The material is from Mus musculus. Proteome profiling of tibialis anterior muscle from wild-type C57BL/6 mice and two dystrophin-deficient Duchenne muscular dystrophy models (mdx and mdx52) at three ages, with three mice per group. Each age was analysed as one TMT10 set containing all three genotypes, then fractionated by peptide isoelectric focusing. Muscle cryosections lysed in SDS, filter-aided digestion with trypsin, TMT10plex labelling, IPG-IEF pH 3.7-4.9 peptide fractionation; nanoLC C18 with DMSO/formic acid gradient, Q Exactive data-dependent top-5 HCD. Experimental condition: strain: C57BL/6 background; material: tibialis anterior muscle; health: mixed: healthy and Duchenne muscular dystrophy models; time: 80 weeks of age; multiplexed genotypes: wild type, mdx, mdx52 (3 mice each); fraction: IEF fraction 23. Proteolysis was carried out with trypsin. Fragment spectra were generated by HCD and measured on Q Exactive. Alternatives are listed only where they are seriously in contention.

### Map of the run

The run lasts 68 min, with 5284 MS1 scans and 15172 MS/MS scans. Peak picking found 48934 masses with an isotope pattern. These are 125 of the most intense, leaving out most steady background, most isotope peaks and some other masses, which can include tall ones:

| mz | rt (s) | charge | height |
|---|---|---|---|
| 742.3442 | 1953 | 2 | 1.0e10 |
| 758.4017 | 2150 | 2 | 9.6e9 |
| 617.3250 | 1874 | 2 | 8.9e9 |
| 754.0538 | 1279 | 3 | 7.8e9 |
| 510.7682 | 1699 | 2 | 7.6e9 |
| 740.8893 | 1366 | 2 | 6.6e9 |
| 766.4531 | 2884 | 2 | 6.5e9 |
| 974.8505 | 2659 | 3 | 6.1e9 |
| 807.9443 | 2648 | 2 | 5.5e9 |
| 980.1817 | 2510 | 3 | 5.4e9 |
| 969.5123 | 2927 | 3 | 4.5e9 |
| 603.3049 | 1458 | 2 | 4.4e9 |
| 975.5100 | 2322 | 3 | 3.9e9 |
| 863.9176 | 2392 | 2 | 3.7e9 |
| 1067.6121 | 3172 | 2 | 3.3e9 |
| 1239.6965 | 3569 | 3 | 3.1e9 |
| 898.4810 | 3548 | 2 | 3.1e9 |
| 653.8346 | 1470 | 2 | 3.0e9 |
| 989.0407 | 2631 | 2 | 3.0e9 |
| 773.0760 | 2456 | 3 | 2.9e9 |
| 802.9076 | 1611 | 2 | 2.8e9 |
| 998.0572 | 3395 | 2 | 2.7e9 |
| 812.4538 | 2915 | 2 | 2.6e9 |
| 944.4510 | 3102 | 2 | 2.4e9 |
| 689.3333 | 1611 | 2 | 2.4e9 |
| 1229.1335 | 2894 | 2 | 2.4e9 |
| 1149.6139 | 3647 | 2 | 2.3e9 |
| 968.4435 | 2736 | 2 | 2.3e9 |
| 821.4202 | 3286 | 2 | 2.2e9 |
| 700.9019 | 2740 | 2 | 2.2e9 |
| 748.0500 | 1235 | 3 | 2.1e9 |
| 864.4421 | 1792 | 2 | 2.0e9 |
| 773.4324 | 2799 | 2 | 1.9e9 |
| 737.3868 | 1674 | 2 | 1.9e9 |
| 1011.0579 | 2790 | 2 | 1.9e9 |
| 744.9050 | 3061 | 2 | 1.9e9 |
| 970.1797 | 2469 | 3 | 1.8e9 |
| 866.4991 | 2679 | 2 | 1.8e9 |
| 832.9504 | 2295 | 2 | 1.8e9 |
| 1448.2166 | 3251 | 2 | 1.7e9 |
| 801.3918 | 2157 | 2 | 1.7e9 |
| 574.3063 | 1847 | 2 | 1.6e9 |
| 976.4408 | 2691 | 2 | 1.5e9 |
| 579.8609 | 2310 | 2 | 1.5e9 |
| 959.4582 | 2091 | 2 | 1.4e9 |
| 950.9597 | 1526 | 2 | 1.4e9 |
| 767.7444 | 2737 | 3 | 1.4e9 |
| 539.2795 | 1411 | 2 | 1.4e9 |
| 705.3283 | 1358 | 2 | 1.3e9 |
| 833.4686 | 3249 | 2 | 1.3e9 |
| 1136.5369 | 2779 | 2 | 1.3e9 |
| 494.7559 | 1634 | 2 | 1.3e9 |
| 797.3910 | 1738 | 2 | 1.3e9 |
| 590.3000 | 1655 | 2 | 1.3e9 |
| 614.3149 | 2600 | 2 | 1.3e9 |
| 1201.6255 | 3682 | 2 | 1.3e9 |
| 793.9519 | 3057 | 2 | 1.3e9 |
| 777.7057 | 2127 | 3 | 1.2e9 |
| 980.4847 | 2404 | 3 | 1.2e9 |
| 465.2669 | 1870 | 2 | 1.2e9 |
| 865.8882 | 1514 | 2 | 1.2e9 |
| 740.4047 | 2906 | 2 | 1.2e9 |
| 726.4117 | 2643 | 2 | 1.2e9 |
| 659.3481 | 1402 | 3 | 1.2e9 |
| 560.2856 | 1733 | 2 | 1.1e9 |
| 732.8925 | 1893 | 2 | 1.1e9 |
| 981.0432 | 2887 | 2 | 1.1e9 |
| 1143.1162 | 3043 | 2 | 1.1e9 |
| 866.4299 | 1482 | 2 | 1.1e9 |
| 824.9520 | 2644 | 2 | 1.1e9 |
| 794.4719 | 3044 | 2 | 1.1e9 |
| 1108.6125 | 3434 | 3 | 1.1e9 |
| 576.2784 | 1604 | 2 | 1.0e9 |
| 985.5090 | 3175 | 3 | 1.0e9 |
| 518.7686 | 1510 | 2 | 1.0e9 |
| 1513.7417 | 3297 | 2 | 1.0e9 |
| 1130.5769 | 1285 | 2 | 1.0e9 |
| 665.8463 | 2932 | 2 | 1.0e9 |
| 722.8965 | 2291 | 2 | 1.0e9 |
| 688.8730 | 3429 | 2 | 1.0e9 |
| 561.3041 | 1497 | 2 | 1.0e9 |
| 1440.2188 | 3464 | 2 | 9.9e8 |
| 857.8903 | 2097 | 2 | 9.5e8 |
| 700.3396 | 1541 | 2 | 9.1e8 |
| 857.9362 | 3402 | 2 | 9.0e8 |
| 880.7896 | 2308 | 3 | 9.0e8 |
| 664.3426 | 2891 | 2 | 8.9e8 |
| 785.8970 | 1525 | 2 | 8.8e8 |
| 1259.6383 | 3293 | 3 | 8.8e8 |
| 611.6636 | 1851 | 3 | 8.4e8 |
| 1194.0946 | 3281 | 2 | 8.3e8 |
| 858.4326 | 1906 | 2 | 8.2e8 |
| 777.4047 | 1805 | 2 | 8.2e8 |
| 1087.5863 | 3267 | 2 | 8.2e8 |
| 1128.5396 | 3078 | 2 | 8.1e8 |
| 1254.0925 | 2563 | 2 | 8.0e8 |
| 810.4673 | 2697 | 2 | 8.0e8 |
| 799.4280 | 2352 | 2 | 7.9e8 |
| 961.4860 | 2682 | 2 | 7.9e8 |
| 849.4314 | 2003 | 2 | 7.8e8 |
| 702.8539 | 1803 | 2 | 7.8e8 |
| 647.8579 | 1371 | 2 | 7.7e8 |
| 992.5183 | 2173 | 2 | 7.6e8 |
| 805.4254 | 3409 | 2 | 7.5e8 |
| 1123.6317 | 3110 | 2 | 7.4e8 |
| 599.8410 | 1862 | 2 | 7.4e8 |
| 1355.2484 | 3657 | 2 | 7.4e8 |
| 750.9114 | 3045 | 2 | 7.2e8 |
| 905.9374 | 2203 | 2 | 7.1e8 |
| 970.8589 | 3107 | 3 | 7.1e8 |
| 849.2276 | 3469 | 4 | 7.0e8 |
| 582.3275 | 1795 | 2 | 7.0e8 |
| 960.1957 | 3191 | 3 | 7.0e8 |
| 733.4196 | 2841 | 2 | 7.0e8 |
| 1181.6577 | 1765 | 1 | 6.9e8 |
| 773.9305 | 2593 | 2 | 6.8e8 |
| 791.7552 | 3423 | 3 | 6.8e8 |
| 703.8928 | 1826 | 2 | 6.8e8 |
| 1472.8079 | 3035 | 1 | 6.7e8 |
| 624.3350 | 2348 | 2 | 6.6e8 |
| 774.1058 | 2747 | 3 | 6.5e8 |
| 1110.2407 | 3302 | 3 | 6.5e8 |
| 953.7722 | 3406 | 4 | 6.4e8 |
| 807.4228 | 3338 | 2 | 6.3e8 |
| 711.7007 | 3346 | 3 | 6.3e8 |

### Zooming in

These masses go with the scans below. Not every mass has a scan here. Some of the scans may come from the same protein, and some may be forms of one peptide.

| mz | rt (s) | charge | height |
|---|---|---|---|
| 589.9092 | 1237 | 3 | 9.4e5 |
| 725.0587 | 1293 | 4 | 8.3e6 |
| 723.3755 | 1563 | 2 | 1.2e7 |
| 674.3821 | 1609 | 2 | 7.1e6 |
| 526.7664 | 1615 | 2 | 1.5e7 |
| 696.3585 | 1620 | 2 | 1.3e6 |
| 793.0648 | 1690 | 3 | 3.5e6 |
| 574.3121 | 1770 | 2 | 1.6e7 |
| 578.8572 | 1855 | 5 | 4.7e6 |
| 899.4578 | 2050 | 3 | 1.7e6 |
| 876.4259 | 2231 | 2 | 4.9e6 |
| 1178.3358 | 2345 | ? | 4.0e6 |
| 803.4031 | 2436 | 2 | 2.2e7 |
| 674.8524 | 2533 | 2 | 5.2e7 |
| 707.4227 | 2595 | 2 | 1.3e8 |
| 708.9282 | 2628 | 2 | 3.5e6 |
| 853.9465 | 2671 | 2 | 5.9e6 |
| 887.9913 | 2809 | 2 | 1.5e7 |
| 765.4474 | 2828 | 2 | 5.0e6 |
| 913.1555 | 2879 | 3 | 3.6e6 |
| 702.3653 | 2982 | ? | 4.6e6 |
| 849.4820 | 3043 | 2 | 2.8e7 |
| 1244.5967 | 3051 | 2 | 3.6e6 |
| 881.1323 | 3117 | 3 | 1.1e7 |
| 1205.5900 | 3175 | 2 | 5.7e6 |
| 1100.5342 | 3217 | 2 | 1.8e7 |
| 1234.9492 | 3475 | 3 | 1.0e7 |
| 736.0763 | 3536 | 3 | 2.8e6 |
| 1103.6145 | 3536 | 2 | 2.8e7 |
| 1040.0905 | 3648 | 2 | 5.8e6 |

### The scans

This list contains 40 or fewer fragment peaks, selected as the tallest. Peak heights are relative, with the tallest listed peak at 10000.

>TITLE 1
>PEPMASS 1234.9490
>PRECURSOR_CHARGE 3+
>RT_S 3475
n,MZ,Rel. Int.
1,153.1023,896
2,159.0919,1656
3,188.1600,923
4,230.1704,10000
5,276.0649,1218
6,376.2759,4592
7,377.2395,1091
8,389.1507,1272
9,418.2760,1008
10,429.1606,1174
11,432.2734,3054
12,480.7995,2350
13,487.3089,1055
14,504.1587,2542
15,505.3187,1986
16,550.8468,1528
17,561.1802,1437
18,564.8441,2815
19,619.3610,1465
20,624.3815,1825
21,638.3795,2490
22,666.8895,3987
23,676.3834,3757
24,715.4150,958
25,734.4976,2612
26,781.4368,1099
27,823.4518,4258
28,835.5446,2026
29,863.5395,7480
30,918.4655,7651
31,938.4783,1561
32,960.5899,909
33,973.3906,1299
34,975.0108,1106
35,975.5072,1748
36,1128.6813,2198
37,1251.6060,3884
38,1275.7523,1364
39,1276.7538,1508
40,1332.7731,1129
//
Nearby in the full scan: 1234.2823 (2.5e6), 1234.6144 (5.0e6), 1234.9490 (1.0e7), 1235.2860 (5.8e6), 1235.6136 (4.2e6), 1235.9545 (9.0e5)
Peaks accounted for:
m/z 159.0919: Imm-W
m/z 230.1704: cleaved tag
m/z 276.0649: C[Carbamidomethyl]D internal
m/z 376.2759: y1
m/z 377.2395: b1
m/z 389.1507: C[Carbamidomethyl]DL internal
m/z 429.1606: DPSE internal
m/z 432.2734: b3++
m/z 480.7995: b4++
m/z 487.3089: y2-H2O
m/z 504.1587: PMC[Carbamidomethyl]D internal
m/z 505.3187: y2
m/z 564.8441: b6++
m/z 619.3610: y3
m/z 638.3795: b7++
m/z 666.8895: b8++
m/z 676.3834: y4
m/z 715.4150: b9++
m/z 734.4976: b2
m/z 823.4518: y5
m/z 835.5446: a3
m/z 863.5395: b3
m/z 918.4655: b12++
m/z 938.4783: y6
m/z 960.5899: b4
m/z 975.0108: b13++
m/z 975.5072: b13++ M+1
m/z 1128.6813: b6
m/z 1251.6060: y9
m/z 1275.7523: b7
m/z 1276.7538: b7 M+1
m/z 1332.7731: b8
Best candidate: [TMT6plex]-FK[TMT6plex]EPPAFGPMC[Carbamidomethyl]DLLWSDPSEDFGNEK[TMT6plex] picked at isotope +2 (99%)

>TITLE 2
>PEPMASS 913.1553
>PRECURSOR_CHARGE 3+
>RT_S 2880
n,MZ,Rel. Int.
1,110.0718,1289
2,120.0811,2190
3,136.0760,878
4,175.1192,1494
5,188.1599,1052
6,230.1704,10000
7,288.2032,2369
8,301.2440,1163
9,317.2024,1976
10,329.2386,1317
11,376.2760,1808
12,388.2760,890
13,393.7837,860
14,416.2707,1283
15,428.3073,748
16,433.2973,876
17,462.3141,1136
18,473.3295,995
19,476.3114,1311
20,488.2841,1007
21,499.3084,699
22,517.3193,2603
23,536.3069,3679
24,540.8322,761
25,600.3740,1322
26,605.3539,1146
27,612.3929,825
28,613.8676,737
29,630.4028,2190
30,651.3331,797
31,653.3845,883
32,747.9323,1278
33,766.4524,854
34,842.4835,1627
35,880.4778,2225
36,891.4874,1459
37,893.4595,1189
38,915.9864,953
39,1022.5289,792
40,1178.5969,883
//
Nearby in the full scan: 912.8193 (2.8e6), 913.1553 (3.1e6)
Peaks accounted for:
m/z 230.1704: cleaved tag
m/z 317.2024: b1
m/z 376.2760: y1
m/z 388.2760: a2
m/z 416.2707: b2
m/z 499.3084: b3-H2O
m/z 517.3193: b3
m/z 536.3069: y2
m/z 600.3740: b7++
m/z 612.3929: b4-H2O
m/z 630.4028: b4
m/z 651.3331: y3
m/z 842.4835: b6
m/z 891.4874: p-CH4SO+++
m/z 893.4595: y5
m/z 1178.5969: y8
Best candidate: [TMT6plex]-SVTLPDK[TMT6plex]M[Oxidation]PDLGDLEDC[Carbamidomethyl]K[TMT6plex] picked at isotope +1 (85%) or [TMT6plex]-SVTLPDK[TMT6plex]MP[Oxidation]DLGDLEDC[Carbamidomethyl]K[TMT6plex] picked at isotope +1 (15%)

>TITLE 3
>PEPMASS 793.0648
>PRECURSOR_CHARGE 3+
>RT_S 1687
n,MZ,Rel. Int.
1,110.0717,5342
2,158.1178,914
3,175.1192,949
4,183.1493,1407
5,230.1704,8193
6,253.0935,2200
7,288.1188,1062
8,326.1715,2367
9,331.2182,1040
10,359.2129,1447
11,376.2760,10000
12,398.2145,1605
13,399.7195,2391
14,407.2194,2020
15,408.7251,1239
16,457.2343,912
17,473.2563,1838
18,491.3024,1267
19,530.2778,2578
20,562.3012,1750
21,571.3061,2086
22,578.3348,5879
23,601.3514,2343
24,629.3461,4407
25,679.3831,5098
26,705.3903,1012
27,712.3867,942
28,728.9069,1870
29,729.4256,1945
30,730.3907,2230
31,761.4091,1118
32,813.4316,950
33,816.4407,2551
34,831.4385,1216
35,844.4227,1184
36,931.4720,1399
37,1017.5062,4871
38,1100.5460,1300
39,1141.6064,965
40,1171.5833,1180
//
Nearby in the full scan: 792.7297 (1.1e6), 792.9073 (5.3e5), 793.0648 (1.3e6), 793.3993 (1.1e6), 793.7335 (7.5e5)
Peaks accounted for:
m/z 110.0717: Imm-H
m/z 230.1704: cleaved tag
m/z 253.0935: DH internal
m/z 288.1188: TAD internal
m/z 326.1715: PLD internal
m/z 331.2182: a1
m/z 359.2129: b1
m/z 376.2760: y1
m/z 399.7195: y5-H2O++
m/z 408.7251: y5++
m/z 457.2343: y6-H2O++
m/z 473.2563: b2
m/z 491.3024: y2
m/z 530.2778: b3
m/z 562.3012: y8-H2O++
m/z 571.3061: y8++
m/z 578.3348: y3
m/z 601.3514: a4
m/z 629.3461: b4
m/z 679.3831: y4
m/z 712.3867: b5-H2O
m/z 730.3907: b5
m/z 813.4316: b6-H2O
m/z 816.4407: y5
m/z 831.4385: b6
m/z 931.4720: y6
m/z 1017.5062: b8
m/z 1100.5460: b9-CH4SO
m/z 1141.6064: y8
m/z 1171.5833: b10-CH4SO
Best candidate: [TMT6plex]-ENGVTTADM[Oxidation]APLDHTSDK[TMT6plex] picked at isotope +1 (99%)

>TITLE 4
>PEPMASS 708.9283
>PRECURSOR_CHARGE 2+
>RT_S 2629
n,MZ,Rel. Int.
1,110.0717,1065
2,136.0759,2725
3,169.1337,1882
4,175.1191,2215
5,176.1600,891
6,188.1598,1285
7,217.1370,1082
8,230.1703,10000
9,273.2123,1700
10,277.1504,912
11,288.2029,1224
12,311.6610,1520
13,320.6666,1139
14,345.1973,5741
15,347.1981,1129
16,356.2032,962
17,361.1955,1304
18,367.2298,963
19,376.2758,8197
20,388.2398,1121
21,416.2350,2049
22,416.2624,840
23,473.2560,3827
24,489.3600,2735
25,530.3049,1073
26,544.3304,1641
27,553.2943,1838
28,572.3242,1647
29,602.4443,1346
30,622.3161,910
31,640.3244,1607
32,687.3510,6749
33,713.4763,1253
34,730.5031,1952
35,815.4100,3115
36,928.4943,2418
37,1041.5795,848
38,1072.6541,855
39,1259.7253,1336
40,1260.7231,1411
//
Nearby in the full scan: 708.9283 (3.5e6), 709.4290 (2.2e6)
Peaks accounted for:
m/z 230.1703: cleaved tag
m/z 345.1973: b1
m/z 376.2758: y1
m/z 388.2398: a2
m/z 416.2350: b2
m/z 473.2560: b3
m/z 489.3600: y2
m/z 544.3304: a4
m/z 572.3242: b4
m/z 602.4443: y3
m/z 687.3510: b5
m/z 713.4763: y4-NH3
m/z 730.5031: y4
m/z 815.4100: b6
m/z 928.4943: b7
m/z 1041.5795: b8
m/z 1072.6541: y8
Best candidate: [TMT6plex]-DAGVDQLIK[TMT6plex] (99%)

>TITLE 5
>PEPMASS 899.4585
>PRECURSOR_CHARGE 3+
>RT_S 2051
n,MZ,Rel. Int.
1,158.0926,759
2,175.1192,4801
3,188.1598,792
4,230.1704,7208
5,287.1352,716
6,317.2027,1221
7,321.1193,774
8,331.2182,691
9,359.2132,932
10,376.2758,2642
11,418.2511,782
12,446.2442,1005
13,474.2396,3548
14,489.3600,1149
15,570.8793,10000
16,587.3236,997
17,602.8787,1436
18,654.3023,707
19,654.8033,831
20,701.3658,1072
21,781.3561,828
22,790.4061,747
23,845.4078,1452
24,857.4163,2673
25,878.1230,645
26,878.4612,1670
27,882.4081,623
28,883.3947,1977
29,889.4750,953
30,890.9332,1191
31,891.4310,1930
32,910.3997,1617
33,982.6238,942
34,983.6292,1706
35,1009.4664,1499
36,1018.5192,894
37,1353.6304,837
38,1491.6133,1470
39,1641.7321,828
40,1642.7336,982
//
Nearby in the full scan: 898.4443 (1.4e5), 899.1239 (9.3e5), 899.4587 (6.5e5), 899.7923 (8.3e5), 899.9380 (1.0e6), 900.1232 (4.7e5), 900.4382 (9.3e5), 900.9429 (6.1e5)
Peaks accounted for:
m/z 230.1704: cleaved tag
m/z 331.2182: a1
m/z 359.2132: b1
m/z 376.2758: y1
m/z 446.2442: a2
m/z 474.2396: b2
m/z 489.3600: y2
m/z 570.8793: y6-CH4SO++
m/z 587.3236: b3
m/z 602.8787: y6++
m/z 701.3658: b4
m/z 1491.6133: b10
Best candidate: [TMT6plex]-EDLNC[Carbamidomethyl]QEEEDPM[Oxidation]NK[TMT6plex]LK[TMT6plex] picked at isotope +1 (85%)

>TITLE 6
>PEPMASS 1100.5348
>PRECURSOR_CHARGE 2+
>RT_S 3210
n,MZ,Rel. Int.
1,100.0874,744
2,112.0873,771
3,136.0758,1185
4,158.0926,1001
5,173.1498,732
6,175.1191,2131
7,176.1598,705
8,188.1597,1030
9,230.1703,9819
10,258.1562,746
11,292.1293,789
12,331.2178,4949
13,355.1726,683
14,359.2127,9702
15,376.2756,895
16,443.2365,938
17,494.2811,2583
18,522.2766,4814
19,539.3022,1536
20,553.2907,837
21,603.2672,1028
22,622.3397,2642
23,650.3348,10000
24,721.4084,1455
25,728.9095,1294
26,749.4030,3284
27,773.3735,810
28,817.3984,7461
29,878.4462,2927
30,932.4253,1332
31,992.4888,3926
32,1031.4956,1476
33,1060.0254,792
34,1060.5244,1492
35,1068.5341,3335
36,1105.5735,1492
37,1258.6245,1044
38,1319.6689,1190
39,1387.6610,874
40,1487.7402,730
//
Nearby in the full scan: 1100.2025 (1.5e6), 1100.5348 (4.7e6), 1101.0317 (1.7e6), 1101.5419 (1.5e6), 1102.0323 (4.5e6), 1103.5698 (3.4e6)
Peaks accounted for:
m/z 112.0873: Imm-R-NH3
m/z 136.0758: Imm-Y
m/z 158.0926: y1-NH3
m/z 175.1191: y1
m/z 230.1703: cleaved tag
m/z 258.1562: y2-CH4SO
m/z 292.1293: YQ internal
m/z 331.2178: a1
m/z 359.2127: b1
m/z 443.2365: y4-CH4SO
m/z 494.2811: a2
m/z 522.2766: b2
m/z 603.2672: y5-CH4SO
m/z 622.3397: a3
m/z 650.3348: b3
m/z 721.4084: a4
m/z 749.4030: b4
m/z 817.3984: y7-CH4SO
m/z 878.4462: b5
m/z 932.4253: y8-CH4SO
m/z 992.4888: b6
m/z 1031.4956: y9-CH4SO
m/z 1068.5341: p-CH4SO++
m/z 1105.5735: b7
m/z 1258.6245: y11-CH4SO
m/z 1319.6689: b9
m/z 1387.6610: y12-CH4SO
Best candidate: [TMT6plex]-EYQVENIVDTLC[Carbamidomethyl]ANM[Oxidation]R (99%)

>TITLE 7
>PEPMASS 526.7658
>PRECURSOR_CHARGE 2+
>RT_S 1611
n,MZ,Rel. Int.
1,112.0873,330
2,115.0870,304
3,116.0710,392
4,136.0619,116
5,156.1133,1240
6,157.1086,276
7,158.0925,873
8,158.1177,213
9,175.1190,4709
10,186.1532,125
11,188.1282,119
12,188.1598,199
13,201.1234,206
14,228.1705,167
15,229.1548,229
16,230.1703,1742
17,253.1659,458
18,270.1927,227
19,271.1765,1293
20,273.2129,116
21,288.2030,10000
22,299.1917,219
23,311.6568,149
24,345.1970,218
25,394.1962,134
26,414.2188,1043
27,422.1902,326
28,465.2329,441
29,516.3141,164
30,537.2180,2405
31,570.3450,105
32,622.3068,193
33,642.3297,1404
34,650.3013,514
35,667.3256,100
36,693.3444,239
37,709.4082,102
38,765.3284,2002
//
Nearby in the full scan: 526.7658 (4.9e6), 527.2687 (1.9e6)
Peaks accounted for:
m/z 112.0873: Imm-R-NH3
m/z 157.1086: y1-H2O
m/z 158.0925: y1-NH3
m/z 175.1190: y1
m/z 230.1703: cleaved tag
m/z 270.1927: y2-H2O
m/z 271.1765: y2-NH3
m/z 288.2030: y2
m/z 516.3141: y4
m/z 537.2180: b3
m/z 622.3068: a4
m/z 650.3013: b4
m/z 765.3284: b5
Best candidate: [TMT6plex]-DPGLDLR and a calcium ion in place of two protons (+37.947 Da), position not fixed by the fragments (90%)

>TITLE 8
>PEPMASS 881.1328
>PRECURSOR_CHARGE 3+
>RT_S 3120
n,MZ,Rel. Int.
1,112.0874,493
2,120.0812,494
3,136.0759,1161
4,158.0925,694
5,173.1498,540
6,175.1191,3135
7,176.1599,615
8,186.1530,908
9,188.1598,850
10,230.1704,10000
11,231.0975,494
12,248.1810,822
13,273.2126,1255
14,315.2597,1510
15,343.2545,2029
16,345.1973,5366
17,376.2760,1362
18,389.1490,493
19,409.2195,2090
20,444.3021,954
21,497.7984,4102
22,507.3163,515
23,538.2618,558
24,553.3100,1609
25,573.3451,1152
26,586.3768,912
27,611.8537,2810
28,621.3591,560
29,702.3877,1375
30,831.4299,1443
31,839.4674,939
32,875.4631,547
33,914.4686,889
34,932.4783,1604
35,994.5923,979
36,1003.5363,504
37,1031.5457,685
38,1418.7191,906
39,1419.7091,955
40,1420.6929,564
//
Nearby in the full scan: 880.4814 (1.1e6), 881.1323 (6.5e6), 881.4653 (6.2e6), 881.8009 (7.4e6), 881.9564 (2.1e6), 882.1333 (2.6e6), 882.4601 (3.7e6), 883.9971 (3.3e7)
Peaks accounted for:
m/z 112.0874: Imm-R-NH3
m/z 136.0759: Imm-Y
m/z 158.0925: y1-NH3
m/z 175.1191: y1
m/z 230.1704: cleaved tag
m/z 231.0975: TE internal
m/z 315.2597: a1
m/z 343.2545: b1
m/z 389.1490: C[Carbamidomethyl]LD internal
m/z 409.2195: y3
m/z 444.3021: b2
m/z 497.7984: y6++
m/z 538.2618: y4
m/z 573.3451: b3
m/z 586.3768: LDK[TMT6plex] internal
m/z 611.8537: y8++
m/z 702.3877: b4
m/z 831.4299: b5
m/z 875.4631: p-NH3+++
m/z 914.4686: b6-H2O
m/z 932.4783: b6
m/z 994.5923: y6
m/z 1031.5457: b7
Best candidate: [TMT6plex]-LTEEETVC[Carbamidomethyl]LDLDK[TMT6plex]VEAYR (99%)

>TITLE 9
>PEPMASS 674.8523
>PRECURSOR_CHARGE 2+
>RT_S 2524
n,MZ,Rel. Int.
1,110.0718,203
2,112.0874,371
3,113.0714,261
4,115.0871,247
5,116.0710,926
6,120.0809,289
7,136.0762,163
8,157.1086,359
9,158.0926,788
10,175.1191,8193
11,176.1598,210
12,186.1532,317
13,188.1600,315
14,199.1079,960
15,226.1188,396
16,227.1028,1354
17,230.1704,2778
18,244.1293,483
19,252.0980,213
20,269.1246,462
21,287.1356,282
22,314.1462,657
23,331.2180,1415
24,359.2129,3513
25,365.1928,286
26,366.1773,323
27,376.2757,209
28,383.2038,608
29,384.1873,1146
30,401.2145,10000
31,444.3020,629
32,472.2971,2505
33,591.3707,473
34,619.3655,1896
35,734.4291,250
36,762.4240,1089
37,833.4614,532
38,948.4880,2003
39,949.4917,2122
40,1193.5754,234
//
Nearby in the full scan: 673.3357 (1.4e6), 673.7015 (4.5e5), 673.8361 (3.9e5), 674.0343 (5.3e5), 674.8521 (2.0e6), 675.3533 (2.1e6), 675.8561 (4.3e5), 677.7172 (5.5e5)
Peaks accounted for:
m/z 112.0874: Imm-R-NH3
m/z 120.0809: Imm-F
m/z 157.1086: y1-H2O
m/z 158.0926: y1-NH3
m/z 175.1191: y1
m/z 199.1079: PE-CO internal
m/z 227.1028: PE internal
m/z 230.1704: cleaved tag
m/z 287.1356: y2-NH3
m/z 331.2180: a1
m/z 359.2129: b1
m/z 383.2038: y3-H2O
m/z 384.1873: y3-NH3
m/z 401.2145: y3
m/z 444.3020: a2
m/z 472.2971: b2
m/z 591.3707: a3
m/z 619.3655: b3
m/z 734.4291: a4
m/z 762.4240: b4
m/z 833.4614: b5
m/z 948.4880: b6
m/z 949.4917: b6 M+1
Best candidate: [TMT6plex]-ELFE[Methyl]ADPER (90%)

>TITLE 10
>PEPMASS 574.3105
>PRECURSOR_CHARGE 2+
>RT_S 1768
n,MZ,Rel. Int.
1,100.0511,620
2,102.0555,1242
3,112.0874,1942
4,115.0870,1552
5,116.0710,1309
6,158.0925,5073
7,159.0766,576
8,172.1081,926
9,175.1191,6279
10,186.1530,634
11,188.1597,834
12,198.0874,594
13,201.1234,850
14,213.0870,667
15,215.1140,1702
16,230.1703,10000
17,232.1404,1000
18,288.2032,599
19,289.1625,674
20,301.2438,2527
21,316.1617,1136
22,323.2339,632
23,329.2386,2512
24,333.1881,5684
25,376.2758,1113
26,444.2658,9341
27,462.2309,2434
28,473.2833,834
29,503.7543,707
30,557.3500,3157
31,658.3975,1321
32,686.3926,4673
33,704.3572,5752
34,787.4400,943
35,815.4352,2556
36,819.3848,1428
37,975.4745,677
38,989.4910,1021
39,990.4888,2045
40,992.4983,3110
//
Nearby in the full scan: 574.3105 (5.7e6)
Peaks accounted for:
m/z 102.0555: Imm-E
m/z 112.0874: Imm-R-NH3
m/z 158.0925: y1-NH3
m/z 159.0766: TG internal
m/z 175.1191: y1
m/z 215.1140: y2-NH3
m/z 230.1703: cleaved tag
m/z 232.1404: y2
m/z 301.2438: a1
m/z 316.1617: y3-NH3
m/z 329.2386: b1
m/z 333.1881: y3
m/z 444.2658: b2
m/z 462.2309: y4
m/z 557.3500: b3
m/z 658.3975: a4
m/z 686.3926: b4
m/z 704.3572: y6
m/z 787.4400: a5
m/z 815.4352: b5
m/z 819.3848: y7
Best candidate: [TMT6plex]-VDLEETGR (99%)

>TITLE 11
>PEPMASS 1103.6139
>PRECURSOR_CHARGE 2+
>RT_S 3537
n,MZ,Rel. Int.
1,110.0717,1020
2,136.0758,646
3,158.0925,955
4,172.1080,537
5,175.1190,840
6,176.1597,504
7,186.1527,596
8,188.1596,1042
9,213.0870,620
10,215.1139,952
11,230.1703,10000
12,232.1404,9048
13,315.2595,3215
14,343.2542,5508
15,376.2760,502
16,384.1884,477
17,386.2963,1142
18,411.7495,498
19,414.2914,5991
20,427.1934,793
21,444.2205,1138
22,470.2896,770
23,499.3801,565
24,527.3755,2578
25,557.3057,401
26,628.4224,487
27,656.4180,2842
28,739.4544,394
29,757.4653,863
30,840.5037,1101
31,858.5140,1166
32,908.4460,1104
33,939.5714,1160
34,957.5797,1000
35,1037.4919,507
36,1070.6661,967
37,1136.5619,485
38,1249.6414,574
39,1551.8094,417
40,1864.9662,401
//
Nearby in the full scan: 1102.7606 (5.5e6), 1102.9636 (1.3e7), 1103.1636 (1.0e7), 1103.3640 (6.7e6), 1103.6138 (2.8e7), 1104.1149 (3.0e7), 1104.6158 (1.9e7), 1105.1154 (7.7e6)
Peaks accounted for:
m/z 136.0758: Imm-Y
m/z 158.0925: y1-NH3
m/z 175.1190: y1
m/z 213.0870: PD internal
m/z 215.1139: y2-NH3
m/z 230.1703: cleaved tag
m/z 232.1404: y2
m/z 315.2595: a1
m/z 343.2542: b1
m/z 386.2963: a2
m/z 414.2914: b2
m/z 427.1934: y4-NH3
m/z 444.2205: y4
m/z 499.3801: a3
m/z 527.3755: b3
m/z 557.3057: y5
m/z 628.4224: a4
m/z 656.4180: b4
m/z 739.4544: b5-H2O
m/z 757.4653: b5
m/z 840.5037: b6-H2O
m/z 858.5140: b6
m/z 908.4460: y8
m/z 939.5714: b7-H2O
m/z 957.5797: b7
m/z 1037.4919: y9
m/z 1070.6661: b8
m/z 1136.5619: y10
m/z 1249.6414: y11
Best candidate: [TMT6plex]-LALETTVLVESYTLPDGR (99%)

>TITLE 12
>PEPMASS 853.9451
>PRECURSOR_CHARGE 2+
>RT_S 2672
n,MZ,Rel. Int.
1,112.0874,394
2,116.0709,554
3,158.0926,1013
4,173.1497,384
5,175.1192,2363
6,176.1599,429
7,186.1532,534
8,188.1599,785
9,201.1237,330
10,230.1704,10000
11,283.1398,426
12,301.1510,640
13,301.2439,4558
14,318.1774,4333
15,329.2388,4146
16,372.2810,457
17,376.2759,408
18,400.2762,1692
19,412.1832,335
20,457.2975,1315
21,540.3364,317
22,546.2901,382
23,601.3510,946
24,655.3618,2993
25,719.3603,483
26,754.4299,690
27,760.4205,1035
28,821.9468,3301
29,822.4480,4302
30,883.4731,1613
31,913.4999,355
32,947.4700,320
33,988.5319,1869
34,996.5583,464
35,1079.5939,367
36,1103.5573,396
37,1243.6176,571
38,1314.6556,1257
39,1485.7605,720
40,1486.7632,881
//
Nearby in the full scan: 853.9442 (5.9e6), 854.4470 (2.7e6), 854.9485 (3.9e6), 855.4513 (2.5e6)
Peaks accounted for:
m/z 112.0874: Imm-R-NH3
m/z 158.0926: y1-NH3
m/z 175.1192: y1
m/z 201.1237: TV internal
m/z 230.1704: cleaved tag
m/z 301.1510: y2-NH3
m/z 301.2439: a1
m/z 318.1774: y2
m/z 329.2388: b1
m/z 372.2810: a2
m/z 400.2762: b2
m/z 457.2975: b3
m/z 540.3364: b4-CH4SO
m/z 546.2901: y4
m/z 655.3618: b5-CH4SO
m/z 719.3603: b5
m/z 754.4299: b6-CH4SO
m/z 760.4205: y6
m/z 821.9468: p-CH4SO++
m/z 822.4480: p-CH4SO++ M+1
m/z 883.4731: b7-CH4SO
m/z 947.4700: b7
m/z 988.5319: y8
m/z 996.5583: b8-CH4SO
m/z 1103.5573: y9
m/z 1243.6176: y11-CH4SO
m/z 1314.6556: y12-CH4SO
Best candidate: [TMT6plex]-VAGM[Oxidation]DVELTVEE[Methyl]R (90%)

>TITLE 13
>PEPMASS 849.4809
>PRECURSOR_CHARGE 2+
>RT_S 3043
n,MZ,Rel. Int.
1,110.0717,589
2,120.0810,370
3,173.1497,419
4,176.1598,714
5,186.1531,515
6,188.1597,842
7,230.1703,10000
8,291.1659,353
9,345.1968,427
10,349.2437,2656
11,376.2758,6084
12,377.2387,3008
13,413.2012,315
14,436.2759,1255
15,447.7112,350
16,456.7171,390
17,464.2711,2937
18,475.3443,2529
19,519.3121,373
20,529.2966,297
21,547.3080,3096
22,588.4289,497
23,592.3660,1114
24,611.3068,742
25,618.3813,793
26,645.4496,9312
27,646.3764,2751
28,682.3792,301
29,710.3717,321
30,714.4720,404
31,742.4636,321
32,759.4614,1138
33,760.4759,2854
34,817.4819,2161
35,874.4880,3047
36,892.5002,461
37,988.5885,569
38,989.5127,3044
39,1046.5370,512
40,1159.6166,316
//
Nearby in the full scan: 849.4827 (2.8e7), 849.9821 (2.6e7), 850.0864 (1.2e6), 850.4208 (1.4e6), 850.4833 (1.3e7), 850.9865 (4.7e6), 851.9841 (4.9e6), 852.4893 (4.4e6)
Peaks accounted for:
m/z 120.0810: Imm-F
m/z 230.1703: cleaved tag
m/z 349.2437: a1
m/z 376.2758: y1
m/z 377.2387: b1
m/z 436.2759: a2
m/z 464.2711: b2
m/z 475.3443: y2
m/z 547.3080: b3-CH4SO
m/z 588.4289: y3
m/z 611.3068: b3
m/z 645.4496: y4
m/z 646.3764: b4-CH4SO
m/z 682.3792: a4
m/z 710.3717: b4
m/z 759.4614: b5-CH4SO
m/z 760.4759: y5
m/z 817.4819: p-CH4SO++
m/z 874.4880: b6-CH4SO
m/z 988.5885: y7
m/z 989.5127: b7-CH4SO
m/z 1046.5370: b8-CH4SO
m/z 1159.6166: b9-CH4SO
Best candidate: [TMT6plex]-FSM[Oxidation]VIDN[Deamidated]GIVK[TMT6plex] (99%)

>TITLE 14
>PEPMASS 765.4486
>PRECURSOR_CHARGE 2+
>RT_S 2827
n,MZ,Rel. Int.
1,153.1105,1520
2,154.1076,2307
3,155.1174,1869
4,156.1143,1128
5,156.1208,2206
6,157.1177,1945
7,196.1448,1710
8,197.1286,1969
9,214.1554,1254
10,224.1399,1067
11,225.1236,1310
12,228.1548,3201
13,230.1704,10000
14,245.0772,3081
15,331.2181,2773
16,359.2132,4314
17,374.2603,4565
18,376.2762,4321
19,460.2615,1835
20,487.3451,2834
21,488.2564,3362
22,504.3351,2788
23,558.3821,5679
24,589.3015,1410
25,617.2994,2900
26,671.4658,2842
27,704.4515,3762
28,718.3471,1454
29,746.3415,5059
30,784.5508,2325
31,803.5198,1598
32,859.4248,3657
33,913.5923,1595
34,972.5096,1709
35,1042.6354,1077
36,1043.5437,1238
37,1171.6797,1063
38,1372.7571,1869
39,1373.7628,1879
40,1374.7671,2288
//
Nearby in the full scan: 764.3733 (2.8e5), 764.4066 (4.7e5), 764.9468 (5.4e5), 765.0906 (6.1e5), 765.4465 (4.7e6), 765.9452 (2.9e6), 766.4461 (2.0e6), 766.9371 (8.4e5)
Peaks accounted for:
m/z 230.1704: cleaved tag
m/z 331.2181: a1
m/z 359.2132: b1
m/z 376.2762: y1
m/z 460.2615: a2
m/z 488.2564: b2
m/z 558.3821: y3
m/z 589.3015: a3
m/z 617.2994: b3
m/z 671.4658: y4
m/z 718.3471: a4
m/z 746.3415: b4
m/z 784.5508: y5
m/z 859.4248: b5
m/z 913.5923: y6
m/z 972.5096: b6
m/z 1042.6354: y7
m/z 1171.6797: y8
Best candidate: [TMT6plex]-EEEELIS[Dehydrated]LK[TMT6plex] (90%)

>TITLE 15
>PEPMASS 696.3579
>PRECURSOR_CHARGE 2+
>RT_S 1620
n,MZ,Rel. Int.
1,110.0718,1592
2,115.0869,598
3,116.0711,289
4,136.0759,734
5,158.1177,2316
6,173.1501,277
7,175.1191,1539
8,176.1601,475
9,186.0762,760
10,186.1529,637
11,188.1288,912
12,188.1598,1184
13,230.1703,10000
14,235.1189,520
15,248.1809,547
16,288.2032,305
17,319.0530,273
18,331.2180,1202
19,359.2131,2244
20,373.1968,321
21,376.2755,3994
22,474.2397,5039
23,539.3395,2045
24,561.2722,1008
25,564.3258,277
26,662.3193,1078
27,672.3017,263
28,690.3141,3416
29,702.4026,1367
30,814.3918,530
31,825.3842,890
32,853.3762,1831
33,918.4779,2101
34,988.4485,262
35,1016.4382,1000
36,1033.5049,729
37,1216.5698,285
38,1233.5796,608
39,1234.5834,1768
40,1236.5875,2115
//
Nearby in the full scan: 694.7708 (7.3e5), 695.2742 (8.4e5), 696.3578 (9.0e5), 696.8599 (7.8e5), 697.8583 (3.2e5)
Peaks accounted for:
m/z 136.0759: Imm-Y
m/z 230.1703: cleaved tag
m/z 331.2180: a1
m/z 359.2131: b1
m/z 376.2755: y1
m/z 474.2397: b2
m/z 539.3395: y2
m/z 561.2722: b3
m/z 662.3193: a4
m/z 672.3017: b4-H2O
m/z 690.3141: b4
m/z 702.4026: y3
m/z 825.3842: a5
m/z 853.3762: b5
m/z 918.4779: y5
m/z 988.4485: a6
m/z 1016.4382: b6
m/z 1033.5049: y6
Best candidate: [TMT6plex]-EDSEYYK[TMT6plex] (99%)

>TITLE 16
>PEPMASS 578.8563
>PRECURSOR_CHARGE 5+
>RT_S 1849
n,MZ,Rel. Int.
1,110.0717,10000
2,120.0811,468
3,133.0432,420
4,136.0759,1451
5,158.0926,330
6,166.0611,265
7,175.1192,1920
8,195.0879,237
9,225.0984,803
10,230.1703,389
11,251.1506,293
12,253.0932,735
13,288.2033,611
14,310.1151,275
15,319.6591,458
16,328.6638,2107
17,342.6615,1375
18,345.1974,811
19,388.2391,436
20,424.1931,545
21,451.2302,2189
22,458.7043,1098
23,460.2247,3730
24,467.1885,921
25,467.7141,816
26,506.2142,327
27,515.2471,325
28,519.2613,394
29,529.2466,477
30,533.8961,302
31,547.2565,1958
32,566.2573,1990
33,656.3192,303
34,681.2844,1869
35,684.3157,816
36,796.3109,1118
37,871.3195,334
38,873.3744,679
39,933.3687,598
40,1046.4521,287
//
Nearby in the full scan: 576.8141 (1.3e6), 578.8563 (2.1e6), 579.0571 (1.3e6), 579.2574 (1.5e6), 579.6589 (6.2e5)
Peaks accounted for:
m/z 110.0717: Imm-H
m/z 120.0811: Imm-F
m/z 133.0432: Imm-C(cam)
m/z 136.0759: Imm-Y
m/z 158.0926: y1-NH3
m/z 175.1192: y1
m/z 195.0879: HG internal
m/z 225.0984: SH internal
m/z 230.1703: cleaved tag
m/z 251.1506: IH internal
m/z 253.0932: HD internal
m/z 310.1151: HGD internal
m/z 342.6615: b4++
m/z 345.1974: b1
m/z 424.1931: b5++
m/z 451.2302: y3
m/z 458.7043: b6-H2O++
m/z 460.2247: b2
m/z 467.1885: y7++
m/z 467.7141: b6++
m/z 506.2142: b11+++
m/z 515.2471: b7-H2O++
m/z 519.2613: a3
m/z 529.2466: b3-H2O
m/z 547.2565: b3
m/z 566.2573: y4
m/z 656.3192: a4
m/z 681.2844: y5
m/z 684.3157: b4
m/z 796.3109: y6
m/z 873.3744: b14++
m/z 933.3687: y7
m/z 1046.4521: y8
Best candidate: [TMT6plex]-DDSHYSLC[Carbamidomethyl]HGDTAGVIHDN[Deamidated]DFER (99%)

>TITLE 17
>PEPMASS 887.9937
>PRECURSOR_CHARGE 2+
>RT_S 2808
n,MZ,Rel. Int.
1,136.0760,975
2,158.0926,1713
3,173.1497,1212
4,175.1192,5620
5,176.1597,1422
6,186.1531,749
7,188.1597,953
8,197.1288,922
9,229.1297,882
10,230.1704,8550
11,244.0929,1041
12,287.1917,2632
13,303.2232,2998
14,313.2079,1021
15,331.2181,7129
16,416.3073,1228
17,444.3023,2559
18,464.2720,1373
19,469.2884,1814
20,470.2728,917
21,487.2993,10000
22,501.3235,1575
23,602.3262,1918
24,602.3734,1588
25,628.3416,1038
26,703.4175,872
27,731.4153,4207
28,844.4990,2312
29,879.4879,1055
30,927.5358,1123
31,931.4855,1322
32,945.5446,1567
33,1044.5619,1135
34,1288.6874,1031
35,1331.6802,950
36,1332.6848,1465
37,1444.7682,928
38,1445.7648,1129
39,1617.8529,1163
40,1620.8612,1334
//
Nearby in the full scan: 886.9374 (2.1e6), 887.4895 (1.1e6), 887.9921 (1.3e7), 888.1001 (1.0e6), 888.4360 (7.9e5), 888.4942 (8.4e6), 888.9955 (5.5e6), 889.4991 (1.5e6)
Peaks accounted for:
m/z 158.0926: y1-NH3
m/z 175.1192: y1
m/z 229.1297: y2-NH3
m/z 230.1704: cleaved tag
m/z 244.0929: DQ internal
m/z 303.2232: a1
m/z 331.2181: b1
m/z 416.3073: a2
m/z 444.3023: b2
m/z 469.2884: y4-H2O
m/z 470.2728: y4-NH3
m/z 487.2993: y4
m/z 501.3235: b3
m/z 602.3262: y5
m/z 602.3734: b4
m/z 703.4175: a5
m/z 731.4153: b5
m/z 844.4990: b6
m/z 927.5358: b7-H2O
m/z 931.4855: y8
m/z 945.5446: b7
m/z 1044.5619: y9
m/z 1288.6874: b10
m/z 1331.6802: y12
m/z 1332.6848: y12 M+1
m/z 1444.7682: y13
m/z 1445.7648: y13 M+1
Best candidate: [TMT6plex]-TLGTEITVEDQLAR (99%)

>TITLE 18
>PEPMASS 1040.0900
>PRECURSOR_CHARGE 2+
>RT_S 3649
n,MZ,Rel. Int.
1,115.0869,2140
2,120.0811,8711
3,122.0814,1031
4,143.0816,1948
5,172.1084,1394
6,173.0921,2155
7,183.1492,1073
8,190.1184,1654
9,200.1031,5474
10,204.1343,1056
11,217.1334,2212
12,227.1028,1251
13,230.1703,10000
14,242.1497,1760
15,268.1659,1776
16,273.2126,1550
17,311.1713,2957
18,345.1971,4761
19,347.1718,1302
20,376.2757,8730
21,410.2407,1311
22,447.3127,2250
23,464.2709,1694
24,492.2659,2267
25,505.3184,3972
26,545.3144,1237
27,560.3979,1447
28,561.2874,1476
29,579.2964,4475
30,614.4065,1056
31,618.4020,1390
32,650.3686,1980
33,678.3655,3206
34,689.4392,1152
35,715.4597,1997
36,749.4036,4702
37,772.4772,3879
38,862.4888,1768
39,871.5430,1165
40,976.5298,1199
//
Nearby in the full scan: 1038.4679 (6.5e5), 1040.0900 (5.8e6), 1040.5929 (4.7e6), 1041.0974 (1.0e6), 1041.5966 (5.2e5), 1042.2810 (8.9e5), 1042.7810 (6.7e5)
Peaks accounted for:
m/z 120.0811: Imm-F
m/z 173.0921: TA internal
m/z 230.1703: cleaved tag
m/z 345.1971: b1
m/z 376.2757: y1
m/z 447.3127: y2
m/z 464.2709: a2
m/z 492.2659: b2
m/z 560.3979: y3
m/z 561.2874: b3-H2O
m/z 579.2964: b3
m/z 650.3686: a4
m/z 678.3655: b4
m/z 689.4392: y4
m/z 749.4036: b5
m/z 862.4888: b6
m/z 976.5298: b7
Best candidate: [TMT6plex]-DFSVALNTALEELAK[TMT6plex] (99%)

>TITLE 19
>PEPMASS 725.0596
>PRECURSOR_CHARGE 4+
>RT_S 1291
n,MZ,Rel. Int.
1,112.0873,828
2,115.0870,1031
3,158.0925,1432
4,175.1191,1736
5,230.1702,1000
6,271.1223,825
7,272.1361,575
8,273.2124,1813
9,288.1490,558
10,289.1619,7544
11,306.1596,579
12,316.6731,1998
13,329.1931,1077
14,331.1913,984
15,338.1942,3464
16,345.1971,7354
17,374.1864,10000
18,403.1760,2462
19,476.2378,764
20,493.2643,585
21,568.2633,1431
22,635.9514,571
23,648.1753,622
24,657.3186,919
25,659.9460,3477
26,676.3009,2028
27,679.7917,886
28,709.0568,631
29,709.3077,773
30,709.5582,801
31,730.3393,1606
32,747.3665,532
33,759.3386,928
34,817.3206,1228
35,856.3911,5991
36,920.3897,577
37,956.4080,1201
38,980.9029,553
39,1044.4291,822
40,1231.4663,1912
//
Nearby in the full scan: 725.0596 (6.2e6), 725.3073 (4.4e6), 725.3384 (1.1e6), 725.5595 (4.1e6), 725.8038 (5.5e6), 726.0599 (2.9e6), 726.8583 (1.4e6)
Peaks accounted for:
m/z 112.0873: Imm-R-NH3
m/z 158.0925: y1-NH3
m/z 175.1191: y1
m/z 230.1702: cleaved tag
m/z 272.1361: y3-NH3
m/z 288.1490: MR internal
m/z 289.1619: y3
m/z 316.6731: b3++
m/z 345.1971: b1
m/z 374.1864: b4++
m/z 403.1760: MRD internal
m/z 476.2378: b2
m/z 568.2633: b12+++
m/z 648.1753: PC[Carbamidomethyl]DC[Carbamidomethyl]D internal
m/z 657.3186: b9-NH3++
m/z 659.9460: b14+++
m/z 676.3009: y7
m/z 709.0568: p-CH4SO++++
m/z 709.3077: p-CH4SO++++ M+1
m/z 709.5582: p-CH4SO++++ M+2
m/z 730.3393: b4-NH3
m/z 747.3665: b4
m/z 759.3386: y8-CH4SO
m/z 856.3911: y9-CH4SO
m/z 920.3897: y9
m/z 980.9029: b14-NH3++
Best candidate: [TMT6plex]-DMRDPAVC[Carbamidomethyl]RPC[Carbamidomethyl]DC[Carbamidomethyl]DPM[Oxidation]GSQDGGR (90%)

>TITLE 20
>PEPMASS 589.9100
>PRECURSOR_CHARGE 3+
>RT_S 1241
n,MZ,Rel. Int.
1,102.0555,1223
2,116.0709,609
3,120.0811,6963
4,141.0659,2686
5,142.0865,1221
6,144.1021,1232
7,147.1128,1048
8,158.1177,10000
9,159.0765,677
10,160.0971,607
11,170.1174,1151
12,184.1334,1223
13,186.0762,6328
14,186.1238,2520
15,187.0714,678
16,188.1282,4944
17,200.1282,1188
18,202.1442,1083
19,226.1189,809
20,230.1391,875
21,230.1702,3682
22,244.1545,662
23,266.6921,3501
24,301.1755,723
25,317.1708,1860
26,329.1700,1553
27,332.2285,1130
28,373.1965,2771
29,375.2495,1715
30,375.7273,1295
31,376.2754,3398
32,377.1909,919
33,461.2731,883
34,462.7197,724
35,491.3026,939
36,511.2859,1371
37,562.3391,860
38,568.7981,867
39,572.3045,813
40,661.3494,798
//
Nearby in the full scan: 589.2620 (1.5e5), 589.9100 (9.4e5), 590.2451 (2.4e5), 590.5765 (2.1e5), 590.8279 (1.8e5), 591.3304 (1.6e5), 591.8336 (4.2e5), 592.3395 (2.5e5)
Peaks accounted for: none made
Best candidate: unidentified

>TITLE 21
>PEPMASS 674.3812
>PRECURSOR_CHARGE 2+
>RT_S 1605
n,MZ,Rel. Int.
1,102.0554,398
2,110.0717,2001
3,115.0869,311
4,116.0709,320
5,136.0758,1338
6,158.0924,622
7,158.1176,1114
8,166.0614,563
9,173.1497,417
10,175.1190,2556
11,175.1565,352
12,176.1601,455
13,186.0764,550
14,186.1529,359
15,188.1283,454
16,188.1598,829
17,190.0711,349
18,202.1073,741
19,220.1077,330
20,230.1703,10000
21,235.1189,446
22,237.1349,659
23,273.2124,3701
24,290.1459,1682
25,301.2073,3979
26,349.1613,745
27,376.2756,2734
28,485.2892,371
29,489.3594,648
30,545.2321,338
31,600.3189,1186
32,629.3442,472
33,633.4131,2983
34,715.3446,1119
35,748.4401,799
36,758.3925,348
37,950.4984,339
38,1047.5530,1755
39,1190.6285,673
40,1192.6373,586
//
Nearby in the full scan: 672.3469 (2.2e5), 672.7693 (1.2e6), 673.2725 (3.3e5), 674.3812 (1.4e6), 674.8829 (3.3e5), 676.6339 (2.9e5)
Peaks accounted for:
m/z 230.1703: cleaved tag
m/z 273.2124: a1
m/z 301.2073: b1
m/z 376.2756: y1
m/z 485.2892: b3
m/z 489.3594: y2
m/z 600.3189: b4
m/z 633.4131: y4
m/z 715.3446: b5
m/z 748.4401: y5
m/z 950.4984: y7
m/z 1047.5530: y8
Best candidate: [TMT6plex]-APSDDGSLK[TMT6plex] (99%)

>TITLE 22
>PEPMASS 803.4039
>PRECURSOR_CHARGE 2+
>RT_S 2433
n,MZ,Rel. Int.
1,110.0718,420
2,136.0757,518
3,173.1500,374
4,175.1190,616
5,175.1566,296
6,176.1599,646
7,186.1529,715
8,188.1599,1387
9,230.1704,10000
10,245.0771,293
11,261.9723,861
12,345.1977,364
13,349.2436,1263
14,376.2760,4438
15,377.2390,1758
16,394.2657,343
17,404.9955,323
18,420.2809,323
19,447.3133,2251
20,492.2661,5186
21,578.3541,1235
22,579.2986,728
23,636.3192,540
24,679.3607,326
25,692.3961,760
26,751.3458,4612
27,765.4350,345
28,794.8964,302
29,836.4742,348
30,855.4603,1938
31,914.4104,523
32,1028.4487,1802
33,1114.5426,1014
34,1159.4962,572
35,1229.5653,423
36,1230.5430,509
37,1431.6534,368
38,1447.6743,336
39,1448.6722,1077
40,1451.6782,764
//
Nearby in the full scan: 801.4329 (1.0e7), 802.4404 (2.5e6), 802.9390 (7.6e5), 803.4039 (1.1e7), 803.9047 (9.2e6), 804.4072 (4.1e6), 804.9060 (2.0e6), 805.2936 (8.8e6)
Peaks accounted for:
m/z 136.0757: Imm-Y
m/z 230.1704: cleaved tag
m/z 349.2436: a1
m/z 376.2760: y1
m/z 377.2390: b1
m/z 447.3133: y2
m/z 492.2661: b2
m/z 578.3541: y3
m/z 579.2986: b3
m/z 636.3192: b4
m/z 692.3961: y4
m/z 751.3458: b5
m/z 794.8964: p-NH3++
m/z 855.4603: y5
m/z 914.4104: b6
m/z 1028.4487: b7
m/z 1114.5426: y8
m/z 1159.4962: b8
m/z 1229.5653: y9
Best candidate: [TMT6plex]-FDSGDYNMAK[TMT6plex] (99%)

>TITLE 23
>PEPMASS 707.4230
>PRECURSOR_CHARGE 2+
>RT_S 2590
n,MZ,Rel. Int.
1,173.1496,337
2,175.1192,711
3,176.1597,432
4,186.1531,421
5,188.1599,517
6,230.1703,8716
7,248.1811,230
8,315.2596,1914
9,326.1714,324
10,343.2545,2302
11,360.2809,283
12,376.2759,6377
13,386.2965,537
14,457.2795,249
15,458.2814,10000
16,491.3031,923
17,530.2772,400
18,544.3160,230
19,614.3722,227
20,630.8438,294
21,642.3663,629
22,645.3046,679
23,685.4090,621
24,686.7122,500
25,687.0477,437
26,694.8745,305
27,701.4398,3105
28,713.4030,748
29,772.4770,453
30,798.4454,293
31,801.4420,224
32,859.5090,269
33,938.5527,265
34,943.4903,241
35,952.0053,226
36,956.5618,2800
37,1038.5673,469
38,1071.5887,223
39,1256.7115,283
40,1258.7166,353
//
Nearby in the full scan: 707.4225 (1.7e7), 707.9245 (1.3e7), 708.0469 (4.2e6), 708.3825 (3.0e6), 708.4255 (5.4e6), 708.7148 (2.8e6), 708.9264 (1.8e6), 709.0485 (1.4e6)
Peaks accounted for:
m/z 230.1703: cleaved tag
m/z 315.2596: a1
m/z 326.1714: PLD internal
m/z 343.2545: b1
m/z 376.2759: y1
m/z 458.2814: b2
m/z 491.3031: y2
m/z 614.3722: a4
m/z 642.3663: b4
m/z 685.4090: a5
m/z 701.4398: y4
m/z 713.4030: b5
m/z 772.4770: y5
m/z 859.5090: y6
m/z 938.5527: y7-H2O
m/z 956.5618: y7
m/z 1038.5673: b8
m/z 1071.5887: y8
Best candidate: [TMT6plex]-IDPSAPLDK[TMT6plex] (99%)

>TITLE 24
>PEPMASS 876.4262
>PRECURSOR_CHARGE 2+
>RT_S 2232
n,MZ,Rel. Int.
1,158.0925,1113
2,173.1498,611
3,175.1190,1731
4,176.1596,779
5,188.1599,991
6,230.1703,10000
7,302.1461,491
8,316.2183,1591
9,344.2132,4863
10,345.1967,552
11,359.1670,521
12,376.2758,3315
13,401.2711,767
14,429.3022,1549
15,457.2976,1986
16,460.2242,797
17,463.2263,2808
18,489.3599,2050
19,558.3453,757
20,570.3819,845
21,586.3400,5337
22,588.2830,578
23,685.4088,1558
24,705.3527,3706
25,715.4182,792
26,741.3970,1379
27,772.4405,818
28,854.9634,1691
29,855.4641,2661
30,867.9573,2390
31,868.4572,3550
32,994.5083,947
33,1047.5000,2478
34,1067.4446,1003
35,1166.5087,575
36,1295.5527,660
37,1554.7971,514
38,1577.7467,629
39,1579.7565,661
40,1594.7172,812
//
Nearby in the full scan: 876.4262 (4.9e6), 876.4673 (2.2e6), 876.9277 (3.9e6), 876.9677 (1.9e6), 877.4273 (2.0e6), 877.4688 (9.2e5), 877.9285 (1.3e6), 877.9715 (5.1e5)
Peaks accounted for:
m/z 158.0925: y1-NH3
m/z 175.1190: y1
m/z 230.1703: cleaved tag
m/z 302.1461: y3-NH3
m/z 316.2183: a1
m/z 344.2132: b1
m/z 359.1670: y4-NH3
m/z 429.3022: a2
m/z 457.2976: b2
m/z 463.2263: y5
m/z 558.3453: a3
m/z 586.3400: b3
m/z 685.4088: b4
m/z 705.3527: y7
m/z 772.4405: b5
m/z 1047.5000: b7
m/z 1067.4446: y10
m/z 1166.5087: y11
m/z 1295.5527: y12
Best candidate: [TMT6plex]-NLEVSC[Carbamidomethyl]DLESGGSR (99%)

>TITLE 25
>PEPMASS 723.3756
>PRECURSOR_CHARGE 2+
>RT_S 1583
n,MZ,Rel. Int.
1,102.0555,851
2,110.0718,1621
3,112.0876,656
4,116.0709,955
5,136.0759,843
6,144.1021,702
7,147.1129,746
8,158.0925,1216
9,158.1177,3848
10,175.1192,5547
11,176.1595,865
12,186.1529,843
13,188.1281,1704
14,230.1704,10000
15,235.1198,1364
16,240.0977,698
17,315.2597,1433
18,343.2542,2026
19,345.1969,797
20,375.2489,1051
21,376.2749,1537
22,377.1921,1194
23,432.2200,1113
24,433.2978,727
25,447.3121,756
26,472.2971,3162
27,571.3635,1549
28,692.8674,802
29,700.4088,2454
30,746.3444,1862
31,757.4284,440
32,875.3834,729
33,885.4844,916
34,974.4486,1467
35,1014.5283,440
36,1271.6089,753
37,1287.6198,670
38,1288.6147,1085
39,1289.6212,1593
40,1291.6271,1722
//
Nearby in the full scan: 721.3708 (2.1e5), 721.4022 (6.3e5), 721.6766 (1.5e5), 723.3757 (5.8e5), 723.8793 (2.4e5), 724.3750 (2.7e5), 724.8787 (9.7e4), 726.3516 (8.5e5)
Peaks accounted for:
m/z 102.0555: Imm-E
m/z 112.0876: Imm-R-NH3
m/z 158.0925: y1-NH3
m/z 175.1192: y1
m/z 230.1704: cleaved tag
m/z 315.2597: a1
m/z 343.2542: b1
m/z 432.2200: y3
m/z 472.2971: b2
m/z 571.3635: b3
m/z 700.4088: b4
m/z 746.3444: y6
m/z 757.4284: b5
m/z 875.3834: y7
m/z 885.4844: b6
m/z 974.4486: y8
m/z 1014.5283: b7
Best candidate: [TMT6plex]-LEVEGQEQER (99%)

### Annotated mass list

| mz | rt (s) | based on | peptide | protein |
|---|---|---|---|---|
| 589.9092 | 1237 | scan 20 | unassigned | - |
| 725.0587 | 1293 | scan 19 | [TMT6plex]-DMRDPAVC[Carbamidomethyl]RPC[Carbamidomethyl]DC[Carbamidomethyl]DPM[Oxidation]GSQDGGR | Lamb2 |
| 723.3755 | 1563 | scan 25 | [TMT6plex]-LEVEGQEQER | Cald1 |
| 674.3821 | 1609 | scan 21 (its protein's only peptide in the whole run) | [TMT6plex]-APSDDGSLK[TMT6plex] | Myo18a (rests on one peptide) |
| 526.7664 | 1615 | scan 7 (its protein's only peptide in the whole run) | [TMT6plex]-DPGLDLR with a calcium ion in place of two protons (+37.947 Da); the site is not settled | Ester hydrolase C11orf54 homolog (Q91V76) (rests on one peptide) |
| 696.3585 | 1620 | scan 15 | [TMT6plex]-EDSEYYK[TMT6plex] | Casq2 |
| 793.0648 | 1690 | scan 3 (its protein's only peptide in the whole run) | [TMT6plex]-ENGVTTADM[Oxidation]APLDHTSDK[TMT6plex] picked at isotope +1 | Usp47 (rests on one peptide) |
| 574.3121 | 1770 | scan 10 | [TMT6plex]-VDLEETGR | Atp5f1a |
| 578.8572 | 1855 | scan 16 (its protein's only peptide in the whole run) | [TMT6plex]-DDSHYSLC[Carbamidomethyl]HGDTAGVIHDN[Deamidated]DFER | Ppp1r3a (rests on one peptide) |
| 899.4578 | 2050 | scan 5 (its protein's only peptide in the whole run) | [TMT6plex]-EDLNC[Carbamidomethyl]QEEEDPM[Oxidation]NK[TMT6plex]LK[TMT6plex] picked at isotope +1 | Eif3g (rests on one peptide) |
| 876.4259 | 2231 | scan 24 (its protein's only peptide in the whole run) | [TMT6plex]-NLEVSC[Carbamidomethyl]DLESGGSR | Tnks1bp1 (rests on one peptide) |
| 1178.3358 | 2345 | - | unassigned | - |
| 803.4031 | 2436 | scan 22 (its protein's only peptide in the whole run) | [TMT6plex]-FDSGDYNMAK[TMT6plex] | Ensa (or a close relative) (rests on one peptide) |
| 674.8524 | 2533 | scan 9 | [TMT6plex]-ELFE[Methyl]ADPER | Gpi |
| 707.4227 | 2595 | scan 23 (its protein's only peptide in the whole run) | [TMT6plex]-IDPSAPLDK[TMT6plex] | Adh5 (rests on one peptide) |
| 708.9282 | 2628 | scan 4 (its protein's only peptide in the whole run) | [TMT6plex]-DAGVDQLIK[TMT6plex] | Pyhin1 (rests on one peptide) |
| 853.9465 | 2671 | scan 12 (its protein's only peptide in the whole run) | [TMT6plex]-VAGM[Oxidation]DVELTVEE[Methyl]R | Ywhae (rests on one peptide) |
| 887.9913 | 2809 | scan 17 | [TMT6plex]-TLGTEITVEDQLAR | Vdac1 |
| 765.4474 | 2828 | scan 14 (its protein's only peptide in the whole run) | [TMT6plex]-EEEELIS[Dehydrated]LK[TMT6plex] | Tnnt2 (rests on one peptide) |
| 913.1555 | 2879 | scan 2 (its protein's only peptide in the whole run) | [TMT6plex]-SVTLPDK[TMT6plex]M[Oxidation]PDLGDLEDC[Carbamidomethyl]K[TMT6plex] picked at isotope +1 (site uncertain) | Dst (rests on one peptide) |
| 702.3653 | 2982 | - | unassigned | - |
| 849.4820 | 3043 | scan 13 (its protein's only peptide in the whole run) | [TMT6plex]-FSM[Oxidation]VIDN[Deamidated]GIVK[TMT6plex] | Prdx5 (rests on one peptide) |
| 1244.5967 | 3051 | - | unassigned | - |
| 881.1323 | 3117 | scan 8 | [TMT6plex]-LTEEETVC[Carbamidomethyl]LDLDK[TMT6plex]VEAYR | Dsp |
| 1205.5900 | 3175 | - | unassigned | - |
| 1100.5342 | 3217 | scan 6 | [TMT6plex]-EYQVENIVDTLC[Carbamidomethyl]ANM[Oxidation]R | Cand2 |
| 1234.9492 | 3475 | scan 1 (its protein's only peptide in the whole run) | [TMT6plex]-FK[TMT6plex]EPPAFGPMC[Carbamidomethyl]DLLWSDPSEDFGNEK[TMT6plex] picked at isotope +2 | Ppp3cb (rests on one peptide) |
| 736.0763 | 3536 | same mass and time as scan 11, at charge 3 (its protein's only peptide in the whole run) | [TMT6plex]-LALETTVLVESYTLPDGR | Actr2 (rests on one peptide) |
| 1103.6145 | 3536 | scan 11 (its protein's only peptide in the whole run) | [TMT6plex]-LALETTVLVESYTLPDGR | Actr2 (rests on one peptide) |
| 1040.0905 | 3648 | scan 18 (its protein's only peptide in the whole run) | [TMT6plex]-DFSVALNTALEELAK[TMT6plex] | RIKEN cDNA 9330159F19 gene (D3Z623) (rests on one peptide) |